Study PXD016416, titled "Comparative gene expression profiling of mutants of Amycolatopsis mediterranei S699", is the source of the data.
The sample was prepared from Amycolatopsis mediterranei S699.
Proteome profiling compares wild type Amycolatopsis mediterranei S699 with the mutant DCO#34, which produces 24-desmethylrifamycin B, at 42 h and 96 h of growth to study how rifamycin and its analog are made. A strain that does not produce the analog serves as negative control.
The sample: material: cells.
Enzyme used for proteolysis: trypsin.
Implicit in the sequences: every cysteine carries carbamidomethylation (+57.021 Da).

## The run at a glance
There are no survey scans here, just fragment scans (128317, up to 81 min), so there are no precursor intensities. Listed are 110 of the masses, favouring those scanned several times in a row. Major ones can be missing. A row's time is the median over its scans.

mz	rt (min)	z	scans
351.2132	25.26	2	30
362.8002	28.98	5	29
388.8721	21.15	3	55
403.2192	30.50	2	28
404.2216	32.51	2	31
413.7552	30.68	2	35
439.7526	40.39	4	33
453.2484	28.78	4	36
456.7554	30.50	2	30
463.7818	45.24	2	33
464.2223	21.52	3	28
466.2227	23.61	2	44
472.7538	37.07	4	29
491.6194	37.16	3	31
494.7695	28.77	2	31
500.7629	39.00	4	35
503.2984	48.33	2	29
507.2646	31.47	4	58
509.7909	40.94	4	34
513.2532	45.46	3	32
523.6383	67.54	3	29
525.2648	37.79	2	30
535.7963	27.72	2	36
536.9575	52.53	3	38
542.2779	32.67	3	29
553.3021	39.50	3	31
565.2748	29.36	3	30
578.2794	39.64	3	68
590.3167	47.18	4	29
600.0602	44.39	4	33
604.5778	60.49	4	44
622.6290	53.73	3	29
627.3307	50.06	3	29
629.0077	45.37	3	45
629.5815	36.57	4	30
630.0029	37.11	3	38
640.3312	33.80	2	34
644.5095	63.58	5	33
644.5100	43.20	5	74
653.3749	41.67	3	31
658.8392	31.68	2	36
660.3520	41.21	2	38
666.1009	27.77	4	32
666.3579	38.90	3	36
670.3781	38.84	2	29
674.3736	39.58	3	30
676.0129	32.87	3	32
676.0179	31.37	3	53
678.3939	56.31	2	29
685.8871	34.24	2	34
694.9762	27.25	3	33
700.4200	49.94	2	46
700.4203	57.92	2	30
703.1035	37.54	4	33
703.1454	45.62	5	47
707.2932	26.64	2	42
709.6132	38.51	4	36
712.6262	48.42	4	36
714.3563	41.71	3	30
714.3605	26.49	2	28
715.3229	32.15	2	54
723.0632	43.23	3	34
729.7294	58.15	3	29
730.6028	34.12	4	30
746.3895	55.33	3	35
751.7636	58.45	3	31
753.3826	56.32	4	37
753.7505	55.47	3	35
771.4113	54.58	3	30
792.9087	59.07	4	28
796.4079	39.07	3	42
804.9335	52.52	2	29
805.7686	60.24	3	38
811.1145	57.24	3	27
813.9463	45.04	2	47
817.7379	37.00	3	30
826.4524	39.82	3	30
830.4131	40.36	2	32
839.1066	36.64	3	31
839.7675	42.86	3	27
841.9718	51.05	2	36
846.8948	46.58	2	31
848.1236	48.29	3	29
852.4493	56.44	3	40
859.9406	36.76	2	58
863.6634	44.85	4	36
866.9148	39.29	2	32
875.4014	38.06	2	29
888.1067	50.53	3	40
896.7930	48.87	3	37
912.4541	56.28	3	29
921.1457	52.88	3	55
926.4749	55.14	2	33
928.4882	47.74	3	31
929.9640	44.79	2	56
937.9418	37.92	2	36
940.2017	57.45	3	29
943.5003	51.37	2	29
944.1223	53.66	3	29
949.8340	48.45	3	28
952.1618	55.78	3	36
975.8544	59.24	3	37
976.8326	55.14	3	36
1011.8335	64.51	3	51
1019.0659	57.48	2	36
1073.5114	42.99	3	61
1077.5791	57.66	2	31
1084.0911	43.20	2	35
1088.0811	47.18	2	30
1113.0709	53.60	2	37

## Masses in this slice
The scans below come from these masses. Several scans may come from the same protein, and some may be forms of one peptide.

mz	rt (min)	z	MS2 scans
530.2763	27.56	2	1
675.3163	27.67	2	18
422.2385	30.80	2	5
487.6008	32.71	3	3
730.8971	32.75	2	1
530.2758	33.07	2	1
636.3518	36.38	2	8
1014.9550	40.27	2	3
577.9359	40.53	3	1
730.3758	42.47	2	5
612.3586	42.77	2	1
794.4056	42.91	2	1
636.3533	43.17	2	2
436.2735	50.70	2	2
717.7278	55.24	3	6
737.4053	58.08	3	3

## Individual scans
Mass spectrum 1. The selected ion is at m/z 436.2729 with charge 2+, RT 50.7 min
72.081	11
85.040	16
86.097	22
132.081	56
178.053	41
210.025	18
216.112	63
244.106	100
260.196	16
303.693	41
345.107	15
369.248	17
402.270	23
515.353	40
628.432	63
Match: GWLLAALK [firm, 99%]
Protein: Homoserine dehydrogenase (RAM_40040, A0A9R0P565)
Peak identities:
ion	m/z
Imm-L/I	86.097
a2	216.112
b2	244.106
y2	260.196
int LLAA	369.248
y4	402.270
y5	515.353
y6	628.432

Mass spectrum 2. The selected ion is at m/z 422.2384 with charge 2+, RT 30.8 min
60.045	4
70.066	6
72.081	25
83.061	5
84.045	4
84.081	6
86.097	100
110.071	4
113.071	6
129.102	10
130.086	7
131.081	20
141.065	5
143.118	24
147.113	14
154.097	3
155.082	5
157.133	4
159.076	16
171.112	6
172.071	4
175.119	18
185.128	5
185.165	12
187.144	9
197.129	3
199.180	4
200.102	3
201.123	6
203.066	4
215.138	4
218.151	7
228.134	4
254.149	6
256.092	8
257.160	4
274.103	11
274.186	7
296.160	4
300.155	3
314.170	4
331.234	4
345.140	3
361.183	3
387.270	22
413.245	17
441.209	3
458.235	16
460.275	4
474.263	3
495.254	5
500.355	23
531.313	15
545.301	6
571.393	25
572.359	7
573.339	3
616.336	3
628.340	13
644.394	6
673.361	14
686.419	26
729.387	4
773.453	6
Match: GIGAAIADR [firm, 99%]
Protein: Short-chain dehydrogenase/reductase SDR (RAM_35750, A0A9R0P3F4)
Peak identities:
ion	m/z
Imm-L/I	86.097
a2	143.118
b2	171.112
y1	175.119
int GAA	200.102
b3	228.134
y6-NH3++	300.155
y3	361.183
y4	474.263
y5	545.301
y6	616.336
y7	673.361
Probable co-eluting peptide: ASDALIVR [z=2] - b2 159.076, b3 274.103, y2 274.186, b4 345.140, y3 387.270, y4 500.355, y5 571.393, y6 686.419, y7 773.453

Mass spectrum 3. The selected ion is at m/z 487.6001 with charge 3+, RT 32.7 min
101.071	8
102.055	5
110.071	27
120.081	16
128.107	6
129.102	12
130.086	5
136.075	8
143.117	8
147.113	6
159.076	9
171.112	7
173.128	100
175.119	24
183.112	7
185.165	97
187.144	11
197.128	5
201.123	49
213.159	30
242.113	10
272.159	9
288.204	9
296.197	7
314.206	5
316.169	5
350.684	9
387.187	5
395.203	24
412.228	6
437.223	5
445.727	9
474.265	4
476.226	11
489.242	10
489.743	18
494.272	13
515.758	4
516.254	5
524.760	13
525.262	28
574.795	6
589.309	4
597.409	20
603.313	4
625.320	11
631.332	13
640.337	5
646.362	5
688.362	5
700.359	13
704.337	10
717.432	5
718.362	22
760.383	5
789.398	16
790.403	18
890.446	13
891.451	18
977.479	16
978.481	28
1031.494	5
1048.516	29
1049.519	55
Match: IVTVASTASHVGYR [firm, 99%]
Protein: Short-chain dehydrogenase/reductase SDR (RAM_35750, A0A9R0P3F4)
Peak identities:
ion	m/z
Imm-H	110.071
Imm-Y	136.075
int VA-CO	143.117
int AS	159.076
int VA	171.112
int VT-CO	173.128
y1	175.119
int VT-H2O	183.112
a2	185.165
int VT	201.123
b2	213.159
int TVA	272.159
b3-H2O	296.197
b3	314.206
y5++	316.169
y3	395.203
y8++	445.727
y9++	489.242
y4	494.272
y10-H2O++	515.758
y10-H2O++ isotope	516.254
y10++	524.760
y5	631.332
y6	718.362
y7	789.398
y8	890.446
y9	977.479
y10-NH3	1031.494
y10	1048.516

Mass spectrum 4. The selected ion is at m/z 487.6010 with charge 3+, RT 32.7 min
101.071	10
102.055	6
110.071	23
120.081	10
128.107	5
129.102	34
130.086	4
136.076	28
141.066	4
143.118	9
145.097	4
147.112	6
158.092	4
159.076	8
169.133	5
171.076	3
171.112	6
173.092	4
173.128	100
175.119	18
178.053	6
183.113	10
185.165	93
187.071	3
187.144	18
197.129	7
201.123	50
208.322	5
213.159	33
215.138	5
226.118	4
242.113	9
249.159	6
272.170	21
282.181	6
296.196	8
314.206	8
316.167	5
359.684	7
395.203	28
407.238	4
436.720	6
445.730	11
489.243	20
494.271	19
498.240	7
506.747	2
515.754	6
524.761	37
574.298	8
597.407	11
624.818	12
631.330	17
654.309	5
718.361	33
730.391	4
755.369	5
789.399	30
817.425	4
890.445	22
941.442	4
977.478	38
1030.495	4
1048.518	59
Same precursor as scan 3 and at about the same time. The peaks in common include that scan's y6, y7, y8, y8++, y9, y9++, y10 and y10++.
Match: IVTVASTASHVGYR [firm, 99%]
Protein: Short-chain dehydrogenase/reductase SDR (RAM_35750, A0A9R0P3F4)
Peak identities:
ion	m/z
Imm-H	110.071
Imm-Y	136.076
int AS-H2O	141.066
int VA-CO	143.118
int TA-CO	145.097
y1-NH3	158.092
int AS	159.076
int VA	171.112
int TA	173.092
int VT-CO	173.128
y1	175.119
int VT-H2O	183.113
a2	185.165
int VT	201.123
b2	213.159
b3-H2O	296.196
b3	314.206
y5++	316.167
y6++	359.684
y3	395.203
y8-H2O++	436.720
y8++	445.730
y9++	489.243
y4	494.271
y10-H2O++	515.754
y10++	524.761
y11++	574.298
y12++	624.818
y5	631.330
y6	718.361
y7	789.399
y8	890.445
y9	977.478
y10	1048.518

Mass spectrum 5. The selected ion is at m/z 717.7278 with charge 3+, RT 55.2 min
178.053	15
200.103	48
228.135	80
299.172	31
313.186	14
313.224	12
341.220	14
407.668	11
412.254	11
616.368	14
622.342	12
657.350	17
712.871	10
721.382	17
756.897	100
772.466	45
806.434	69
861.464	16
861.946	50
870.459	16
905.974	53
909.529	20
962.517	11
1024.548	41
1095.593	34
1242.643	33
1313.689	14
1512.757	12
Match: AGVLAQVAQAFADHGVSIAAVR [firm, 99%]
Protein: Homoserine dehydrogenase (RAM_40040, A0A9R0P565)
Peak identities:
ion	m/z
int AQ	200.103
b3	228.135
int AQV	299.172
int LAQ	313.186
a4	313.224
b4	341.220
b5	412.254
y6	616.368
y13++	657.350
y14-NH3++	712.871
y14++	721.382
y15++	756.897
y8	772.466
y16++	806.434
y17-H2O++	861.464
y17-NH3++	861.946
y17++	870.459
y18++	905.974
b10	909.529
y19++	962.517
y10	1024.548
y11	1095.593
b13	1242.643
y13	1313.689

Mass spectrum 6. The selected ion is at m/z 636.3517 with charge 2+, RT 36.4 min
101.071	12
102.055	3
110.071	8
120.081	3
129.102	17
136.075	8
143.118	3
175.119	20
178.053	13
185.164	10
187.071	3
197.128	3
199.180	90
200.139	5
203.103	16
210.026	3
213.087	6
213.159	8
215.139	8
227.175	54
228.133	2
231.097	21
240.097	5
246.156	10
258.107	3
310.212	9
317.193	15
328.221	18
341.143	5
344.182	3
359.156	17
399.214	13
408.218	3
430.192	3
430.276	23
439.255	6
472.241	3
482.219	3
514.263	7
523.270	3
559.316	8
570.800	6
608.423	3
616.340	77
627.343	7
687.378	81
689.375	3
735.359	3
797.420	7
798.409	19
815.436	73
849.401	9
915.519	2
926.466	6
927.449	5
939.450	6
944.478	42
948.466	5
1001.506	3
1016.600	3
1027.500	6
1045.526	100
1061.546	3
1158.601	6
Match: LLTEQAGELAAR [firm, 99%]
Protein: Homoserine dehydrogenase (RAM_40040, A0A9R0P565)
Peak identities:
ion	m/z
Imm-Q	101.071
Imm-E	102.055
y1	175.119
int GE	187.071
int LT-H2O	197.128
a2	199.180
int TE-CO	203.103
int TE-H2O	213.087
int LT	215.139
b2	227.175
int TE	231.097
int EQ-H2O	240.097
y2	246.156
int EQ	258.107
b3-H2O	310.212
y3	317.193
b3	328.221
int TEQ-H2O	341.143
int LTE	344.182
int TEQ	359.156
y8-H2O++	399.214
y8++	408.218
int TEQA	430.192
y4	430.276
b4-H2O	439.255
int LTEQ	472.241
y10-H2O++	514.263
y10++	523.270
y5	559.316
y11-H2O++	570.800
y6	616.340
parent-H2O++	627.343
y7	687.378
y8-H2O	797.420
y8-NH3	798.409
y8	815.436
y9-H2O	926.466
y9-NH3	927.449
y9	944.478
y10	1045.526
y11	1158.601

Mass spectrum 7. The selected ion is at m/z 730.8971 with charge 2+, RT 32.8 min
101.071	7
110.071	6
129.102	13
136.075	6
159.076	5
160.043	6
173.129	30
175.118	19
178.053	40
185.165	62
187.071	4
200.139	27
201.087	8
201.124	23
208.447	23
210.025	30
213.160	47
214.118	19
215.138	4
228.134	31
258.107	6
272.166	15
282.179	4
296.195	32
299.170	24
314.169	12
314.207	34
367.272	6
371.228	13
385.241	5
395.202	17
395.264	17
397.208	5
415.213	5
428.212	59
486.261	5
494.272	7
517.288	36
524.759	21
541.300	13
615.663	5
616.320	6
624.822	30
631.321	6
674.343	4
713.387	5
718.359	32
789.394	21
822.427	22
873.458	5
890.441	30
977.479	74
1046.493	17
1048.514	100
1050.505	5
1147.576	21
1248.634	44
Same neutral mass as scan 3, in a different charge state and at about the same time. The peaks in common include that scan's y4, y5, y6, y7, y8, y9, y10 and y10++.
Match: IVTVASTASHVGYR [firm, 99%]
Protein: Short-chain dehydrogenase/reductase SDR (RAM_35750, A0A9R0P3F4)
Peak identities:
ion	m/z
Imm-H	110.071
Imm-Y	136.075
int AS	159.076
int VT-CO	173.129
y1	175.118
a2	185.165
int VT	201.124
b2	213.160
b3-H2O	296.195
b3	314.207
int VTVA	371.228
y3	395.202
b4-H2O	395.264
y4	494.272
y10++	524.759
y12++	624.822
y5	631.321
y13++	674.343
y6	718.359
y7	789.394
y8	890.441
y9	977.479
y10	1048.514
y11	1147.576
y12	1248.634

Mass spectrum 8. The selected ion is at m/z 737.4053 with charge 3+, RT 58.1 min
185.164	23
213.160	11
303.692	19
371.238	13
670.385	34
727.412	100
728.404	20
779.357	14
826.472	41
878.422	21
Match: LVTSDDVDVVVELVGGIEPVR [good, 90%]
Protein: Homoserine dehydrogenase (RAM_40040, A0A9R0P565)
Peak identities:
ion	m/z
a2	185.164
b2	213.160
y3	371.238
y6	670.385
y7	727.412
y8	826.472

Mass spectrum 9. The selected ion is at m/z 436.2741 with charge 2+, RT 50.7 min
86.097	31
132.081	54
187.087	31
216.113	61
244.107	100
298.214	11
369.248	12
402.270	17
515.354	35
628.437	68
The same precursor as scan 1 and at about the same time. Shared peaks include scan 1's b2, y4, y5 and y6.
Match: GWLLAALK [good, 90%]
Protein: Homoserine dehydrogenase (RAM_40040, A0A9R0P565)
Peak identities:
ion	m/z
Imm-L/I	86.097
a2	216.113
b2	244.107
int LLA	298.214
int LLAA	369.248
y4	402.270
y5	515.354
y6	628.437

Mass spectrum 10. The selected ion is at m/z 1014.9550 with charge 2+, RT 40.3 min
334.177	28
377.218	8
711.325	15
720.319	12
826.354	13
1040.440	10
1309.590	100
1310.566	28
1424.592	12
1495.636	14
Match: LGYAEADPTADVDGYDAASK [good, 90%]
Protein: Homoserine dehydrogenase (RAM_40040, A0A9R0P565)
Peak identities:
ion	m/z
b3	334.177
y7	711.325
b7	720.319
y8	826.354
y10	1040.440
y13	1309.590
y14	1424.592
y15	1495.636

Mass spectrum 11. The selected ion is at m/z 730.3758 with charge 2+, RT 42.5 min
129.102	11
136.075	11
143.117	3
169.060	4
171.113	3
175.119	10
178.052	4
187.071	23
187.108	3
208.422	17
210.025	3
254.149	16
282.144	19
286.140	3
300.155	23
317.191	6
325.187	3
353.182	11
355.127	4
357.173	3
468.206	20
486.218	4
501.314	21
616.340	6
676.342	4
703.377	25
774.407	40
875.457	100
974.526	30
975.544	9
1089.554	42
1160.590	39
Match: EGIADVTASDLAAAR [firm, 99%]
Protein: Homoserine dehydrogenase (RAM_40040, A0A9R0P565)
Peak identities:
ion	m/z
int GI-CO	143.117
b2-H2O	169.060
int GI	171.113
y1	175.119
b2	187.071
b3-H2O	282.144
int ADV	286.140
b3	300.155
y3	317.191
b4-H2O	353.182
b5-H2O	468.206
b5	486.218
y5	501.314
y6	616.340
y7	703.377
y8	774.407
y9	875.457
y10	974.526
y11	1089.554
y12	1160.590

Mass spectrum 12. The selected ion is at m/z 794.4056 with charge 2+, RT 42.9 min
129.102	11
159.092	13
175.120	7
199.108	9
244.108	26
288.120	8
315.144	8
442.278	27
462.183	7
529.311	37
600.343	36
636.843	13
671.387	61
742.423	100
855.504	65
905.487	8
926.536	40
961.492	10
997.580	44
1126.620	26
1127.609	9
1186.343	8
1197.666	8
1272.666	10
Match: SSSEAEAALAAASPLGR [firm, 99%]
Protein: Short-chain dehydrogenase/reductase SDR (RAM_35750, A0A9R0P3F4)
Peak identities:
ion	m/z
y1	175.120
int SEA	288.120
y4	442.278
b5	462.183
y5	529.311
y6	600.343
y7	671.387
y8	742.423
y9	855.504
y10	926.536
y11	997.580
y12	1126.620
y13	1197.666

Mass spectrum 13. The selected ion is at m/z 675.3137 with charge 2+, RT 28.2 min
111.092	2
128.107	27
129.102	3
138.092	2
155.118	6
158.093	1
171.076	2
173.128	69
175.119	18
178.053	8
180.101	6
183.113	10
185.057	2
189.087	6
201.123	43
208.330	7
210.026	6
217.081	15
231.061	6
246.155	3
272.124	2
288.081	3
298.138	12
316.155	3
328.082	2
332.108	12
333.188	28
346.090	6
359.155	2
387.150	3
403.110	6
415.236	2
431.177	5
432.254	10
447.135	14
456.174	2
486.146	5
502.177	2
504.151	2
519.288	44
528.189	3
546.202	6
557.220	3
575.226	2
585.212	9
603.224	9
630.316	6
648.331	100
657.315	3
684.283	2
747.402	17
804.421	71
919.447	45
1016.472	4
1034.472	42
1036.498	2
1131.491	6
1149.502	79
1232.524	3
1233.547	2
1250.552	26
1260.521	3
Match: VTDDDGVESVSAR [firm, 99%]
Protein: Homoserine dehydrogenase (RAM_40040, A0A9R0P565)
Peak identities:
ion	m/z
y1-NH3	158.093
a2	173.128
y1	175.119
b2-H2O	183.113
int TD-CO	189.087
b2	201.123
int TD	217.081
int DD	231.061
y2	246.155
int DGV	272.124
int DDG	288.081
b3-H2O	298.138
int TDD	332.108
y3	333.188
int DDD	346.090
int DDGV	387.150
int DDDG	403.110
b4	431.177
y4	432.254
int TDDD	447.135
y5	519.288
b5-H2O	528.189
b5	546.202
a6	575.226
b6-H2O	585.212
b6	603.224
y6-H2O	630.316
y6	648.331
b7-H2O	684.283
y7	747.402
y8	804.421
y9	919.447
y10-H2O	1016.472
y10	1034.472
y11-H2O	1131.491
y11	1149.502
y12	1250.552

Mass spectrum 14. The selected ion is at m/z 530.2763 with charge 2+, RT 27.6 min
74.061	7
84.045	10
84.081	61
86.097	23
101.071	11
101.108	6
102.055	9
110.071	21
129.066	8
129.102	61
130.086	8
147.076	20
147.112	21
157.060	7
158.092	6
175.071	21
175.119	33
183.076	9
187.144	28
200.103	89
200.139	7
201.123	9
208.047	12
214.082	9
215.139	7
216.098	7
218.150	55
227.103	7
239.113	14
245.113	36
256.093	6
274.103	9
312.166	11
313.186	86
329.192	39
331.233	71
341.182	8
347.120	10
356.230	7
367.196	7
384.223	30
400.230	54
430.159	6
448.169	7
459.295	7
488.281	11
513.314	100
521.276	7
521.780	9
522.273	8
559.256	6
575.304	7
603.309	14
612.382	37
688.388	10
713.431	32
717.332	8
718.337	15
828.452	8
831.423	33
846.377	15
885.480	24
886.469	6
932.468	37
Match: SSGDTVLAPGR [firm, 99%]
Protein: Short-chain dehydrogenase/reductase SDR (RAM_35750, A0A9R0P3F4)
Peak identities:
ion	m/z
Imm-T	74.061
Imm-L/I	86.097
a2	147.076
b2-H2O	157.060
y1-NH3	158.092
b2	175.071
y1	175.119
b3-H2O	214.082
int GDT-H2O	256.093
int GDT	274.103
y3-NH3	312.166
y3	329.192
b4	347.120
y4	400.230
b5-H2O	430.159
b5	448.169
y5	513.314
y6	612.382
y7	713.431
y8	828.452
y9	885.480
Probable co-eluting peptide: KTLDDIAER [z=2] - y4 488.281, y5 603.309, y6 718.337, y7 831.423, y8 932.468

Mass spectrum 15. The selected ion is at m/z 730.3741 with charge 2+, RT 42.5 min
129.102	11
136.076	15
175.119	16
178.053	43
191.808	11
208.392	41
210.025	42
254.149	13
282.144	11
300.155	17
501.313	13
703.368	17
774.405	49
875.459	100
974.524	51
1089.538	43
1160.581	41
The same precursor as scan 11 and at about the same time. Shared peaks include scan 11's y1, y5, y7, y8, y9, y10, y11 and y12.
Match: EGIADVTASDLAAAR [firm, 99%]
Protein: Homoserine dehydrogenase (RAM_40040, A0A9R0P565)
Peak identities:
ion	m/z
y1	175.119
b3-H2O	282.144
b3	300.155
y5	501.313
y7	703.368
y8	774.405
y9	875.459
y10	974.524
y11	1089.538
y12	1160.581

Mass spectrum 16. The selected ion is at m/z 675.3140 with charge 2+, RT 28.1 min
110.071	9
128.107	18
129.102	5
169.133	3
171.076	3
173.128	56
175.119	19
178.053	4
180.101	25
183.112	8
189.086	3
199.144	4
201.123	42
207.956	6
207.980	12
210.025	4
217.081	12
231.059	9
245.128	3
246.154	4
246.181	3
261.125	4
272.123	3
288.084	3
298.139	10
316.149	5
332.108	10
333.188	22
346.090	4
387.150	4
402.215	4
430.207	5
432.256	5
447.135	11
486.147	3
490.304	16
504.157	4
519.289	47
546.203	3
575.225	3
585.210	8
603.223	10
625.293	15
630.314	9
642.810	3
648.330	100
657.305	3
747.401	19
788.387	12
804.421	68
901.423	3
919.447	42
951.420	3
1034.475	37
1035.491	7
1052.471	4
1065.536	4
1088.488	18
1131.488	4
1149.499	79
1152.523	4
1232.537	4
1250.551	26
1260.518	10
Same precursor as scan 13 and at about the same time. The peaks in common include that scan's y5, y6, y7, y8, y9, y10, y11 and y12.
Match: VTDDDGVESVSAR [firm, 99%]
Protein: Homoserine dehydrogenase (RAM_40040, A0A9R0P565)
Peak identities:
ion	m/z
a2	173.128
y1	175.119
b2-H2O	183.112
int TD-CO	189.086
b2	201.123
int TD	217.081
int DD	231.059
y2	246.154
int DGV	272.123
int DDG	288.084
b3-H2O	298.139
b3	316.149
int TDD	332.108
y3	333.188
int DDD	346.090
int DDGV	387.150
y4	432.256
int TDDD	447.135
y5	519.289
b5	546.203
b6-H2O	585.210
b6	603.223
y6-H2O	630.314
y6	648.330
y7	747.401
y8	804.421
y9	919.447
y10	1034.475
y11-H2O	1131.488
y11	1149.499
y12-H2O	1232.537
y12	1250.551

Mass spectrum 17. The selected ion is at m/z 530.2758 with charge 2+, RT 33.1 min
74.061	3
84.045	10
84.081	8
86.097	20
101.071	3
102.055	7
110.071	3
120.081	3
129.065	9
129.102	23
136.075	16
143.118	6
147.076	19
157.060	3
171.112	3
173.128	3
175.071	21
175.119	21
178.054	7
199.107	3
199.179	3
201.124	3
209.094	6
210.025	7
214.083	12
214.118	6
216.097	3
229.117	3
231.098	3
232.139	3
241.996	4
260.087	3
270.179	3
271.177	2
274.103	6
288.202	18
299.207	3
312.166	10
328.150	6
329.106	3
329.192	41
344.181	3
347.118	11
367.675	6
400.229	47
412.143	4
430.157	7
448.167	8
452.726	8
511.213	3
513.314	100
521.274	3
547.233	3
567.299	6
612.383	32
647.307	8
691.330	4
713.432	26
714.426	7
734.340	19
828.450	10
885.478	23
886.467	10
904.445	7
Same precursor as scan 14, but 6 min later. Recurring here: scan 14's y1, y3, y4, y5, y6, y7, y8 and y9.
Match: SSGDTVLAPGR [firm, 99%]
Protein: Short-chain dehydrogenase/reductase SDR (RAM_35750, A0A9R0P3F4)
Peak identities:
ion	m/z
Imm-T	74.061
Imm-L/I	86.097
a2	147.076
b2-H2O	157.060
int TV-CO	173.128
b2	175.071
y1	175.119
int TV	201.124
b3-H2O	214.083
y2	232.139
int SGD	260.087
int GDT	274.103
y3-NH3	312.166
b4-H2O	329.106
y3	329.192
b4	347.118
y4	400.229
b5-H2O	430.157
b5	448.167
y5	513.314
parent-H2O++	521.274
b6	547.233
y6	612.383
y7	713.432
y8	828.450
y9	885.478

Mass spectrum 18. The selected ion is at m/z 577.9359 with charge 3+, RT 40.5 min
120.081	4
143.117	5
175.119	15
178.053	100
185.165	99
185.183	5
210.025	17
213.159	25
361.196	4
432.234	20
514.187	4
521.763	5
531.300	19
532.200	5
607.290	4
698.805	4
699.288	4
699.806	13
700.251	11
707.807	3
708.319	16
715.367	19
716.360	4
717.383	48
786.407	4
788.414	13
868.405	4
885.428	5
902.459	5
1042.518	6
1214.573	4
Match: no peptide assigned

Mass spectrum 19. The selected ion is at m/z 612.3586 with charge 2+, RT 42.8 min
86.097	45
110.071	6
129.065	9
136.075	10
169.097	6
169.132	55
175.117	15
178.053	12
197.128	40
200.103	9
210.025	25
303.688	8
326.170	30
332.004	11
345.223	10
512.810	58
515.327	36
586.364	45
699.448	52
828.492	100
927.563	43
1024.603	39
Match: AGAPVELAGIAVR [firm, 99%]
Protein: Homoserine dehydrogenase (RAM_40040, A0A9R0P565)
Peak identities:
ion	m/z
Imm-L/I	86.097
b2	129.065
int AP	169.097
int PV-CO	169.132
y1	175.117
int PV	197.128
b3	200.103
int PVE	326.170
y3	345.223
y10++	512.810
y5	515.327
y6	586.364
y7	699.448
y8	828.492
y9	927.563
y10	1024.603

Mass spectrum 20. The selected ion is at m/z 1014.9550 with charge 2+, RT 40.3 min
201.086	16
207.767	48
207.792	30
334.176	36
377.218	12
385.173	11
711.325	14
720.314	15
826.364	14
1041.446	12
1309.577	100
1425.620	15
Same precursor as scan 10 and at about the same time. The peaks in common include that scan's b3, b7, y7, y8 and y13.
Match: LGYAEADPTADVDGYDAASK [tentative, 60%]
Protein: Homoserine dehydrogenase (RAM_40040, A0A9R0P565), if the peptide is right
Peak identities:
ion	m/z
int AE	201.086
b3	334.176
y7	711.325
b7	720.314
y8	826.364
y13	1309.577

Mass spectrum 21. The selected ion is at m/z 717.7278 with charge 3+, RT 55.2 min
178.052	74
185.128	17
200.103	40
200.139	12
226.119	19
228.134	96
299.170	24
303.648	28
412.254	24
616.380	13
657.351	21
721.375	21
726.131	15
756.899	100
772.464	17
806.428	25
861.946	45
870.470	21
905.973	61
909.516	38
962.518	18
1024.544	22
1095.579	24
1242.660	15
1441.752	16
The same precursor as scan 5 and at about the same time. The peaks in common include scan 5's y11, y13++, y14++, y15++, y16++, y17++, y18++ and y19++.
Match: AGVLAQVAQAFADHGVSIAAVR [firm, 99%]
Protein: Homoserine dehydrogenase (RAM_40040, A0A9R0P565)
Peak identities:
ion	m/z
int LA	185.128
int AQ	200.103
a3	200.139
b3	228.134
int AQV	299.170
b5	412.254
y6	616.380
y13++	657.351
y14++	721.375
y15++	756.899
y8	772.464
y16++	806.428
y17-NH3++	861.946
y17++	870.470
y18++	905.973
b10	909.516
y19++	962.518
y10	1024.544
y11	1095.579
b13	1242.660
y14	1441.752

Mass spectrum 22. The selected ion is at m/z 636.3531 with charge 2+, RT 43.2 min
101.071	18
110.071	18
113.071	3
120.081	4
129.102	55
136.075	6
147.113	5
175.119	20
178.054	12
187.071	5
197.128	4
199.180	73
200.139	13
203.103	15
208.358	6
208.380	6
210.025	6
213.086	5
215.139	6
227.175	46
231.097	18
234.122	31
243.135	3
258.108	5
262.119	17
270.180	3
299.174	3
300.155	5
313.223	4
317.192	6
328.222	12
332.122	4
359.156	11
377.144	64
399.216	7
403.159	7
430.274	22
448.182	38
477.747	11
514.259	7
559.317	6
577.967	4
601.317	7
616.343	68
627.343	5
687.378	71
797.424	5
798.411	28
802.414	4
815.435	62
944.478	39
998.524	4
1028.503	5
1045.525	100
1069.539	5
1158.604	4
Same precursor as scan 6, but 7 min later. The peaks in common include scan 6's y4, y5, y6, y7, y8, y9, y10 and y11.
Match: LLTEQAGELAAR [firm, 99%]
Protein: Homoserine dehydrogenase (RAM_40040, A0A9R0P565)
Peak identities:
ion	m/z
Imm-Q	101.071
y1	175.119
int GE	187.071
int LT-H2O	197.128
a2	199.180
int TE-CO	203.103
int TE-H2O	213.086
int LT	215.139
b2	227.175
int TE	231.097
int EL	243.135
int EQ	258.108
int GEL	300.155
y3	317.192
b3	328.222
int TEQ	359.156
y8-H2O++	399.216
y4	430.274
y10-H2O++	514.259
y5	559.317
y6	616.343
parent-H2O++	627.343
y7	687.378
y8-H2O	797.424
y8-NH3	798.411
y8	815.435
y9	944.478
y10-NH3	1028.503
y10	1045.525
y11	1158.604

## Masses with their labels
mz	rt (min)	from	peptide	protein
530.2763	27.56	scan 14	SSGDTVLAPGR	Short-chain dehydrogenase/reductase SDR (A0A9R0P3F4)
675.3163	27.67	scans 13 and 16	VTDDDGVESVSAR	Homoserine dehydrogenase (A0A9R0P565)
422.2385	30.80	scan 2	GIGAAIADR	Short-chain dehydrogenase/reductase SDR (A0A9R0P3F4)
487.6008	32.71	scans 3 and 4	IVTVASTASHVGYR	Short-chain dehydrogenase/reductase SDR (A0A9R0P3F4)
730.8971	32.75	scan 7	IVTVASTASHVGYR	Short-chain dehydrogenase/reductase SDR (A0A9R0P3F4)
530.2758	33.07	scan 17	SSGDTVLAPGR	Short-chain dehydrogenase/reductase SDR (A0A9R0P3F4)
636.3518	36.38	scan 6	LLTEQAGELAAR	Homoserine dehydrogenase (A0A9R0P565)
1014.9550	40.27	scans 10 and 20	LGYAEADPTADVDGYDAASK	Homoserine dehydrogenase (A0A9R0P565)
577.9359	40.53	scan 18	unassigned	-
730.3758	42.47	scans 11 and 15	EGIADVTASDLAAAR	Homoserine dehydrogenase (A0A9R0P565)
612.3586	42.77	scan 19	AGAPVELAGIAVR	Homoserine dehydrogenase (A0A9R0P565)
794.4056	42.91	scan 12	SSSEAEAALAAASPLGR	Short-chain dehydrogenase/reductase SDR (A0A9R0P3F4)
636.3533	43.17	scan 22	LLTEQAGELAAR	Homoserine dehydrogenase (A0A9R0P565)
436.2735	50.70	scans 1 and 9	GWLLAALK	Homoserine dehydrogenase (A0A9R0P565)
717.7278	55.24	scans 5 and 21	AGVLAQVAQAFADHGVSIAAVR	Homoserine dehydrogenase (A0A9R0P565)
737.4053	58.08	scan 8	LVTSDDVDVVVELVGGIEPVR	Homoserine dehydrogenase (A0A9R0P565)

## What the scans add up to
- Scans 1, 5, 6, 8, 9, 10, 11, 13, 15, 16, 19, 21 and 22: 8 peptides of Homoserine dehydrogenase (RAM_40040, A0A9R0P565). These scans cover residues 31-55, 75-103, 194-213, 234-248, 263-275 and 371-392 of its 441 residues. Scan 20 may belong here too.
- Scans 2, 3, 4, 7, 12, 14 and 17: 4 peptides of Short-chain dehydrogenase/reductase SDR (RAM_35750, A0A9R0P3F4). These scans cover residues 13-21, 24-34, 108-121 and 178-194 of its 230 residues.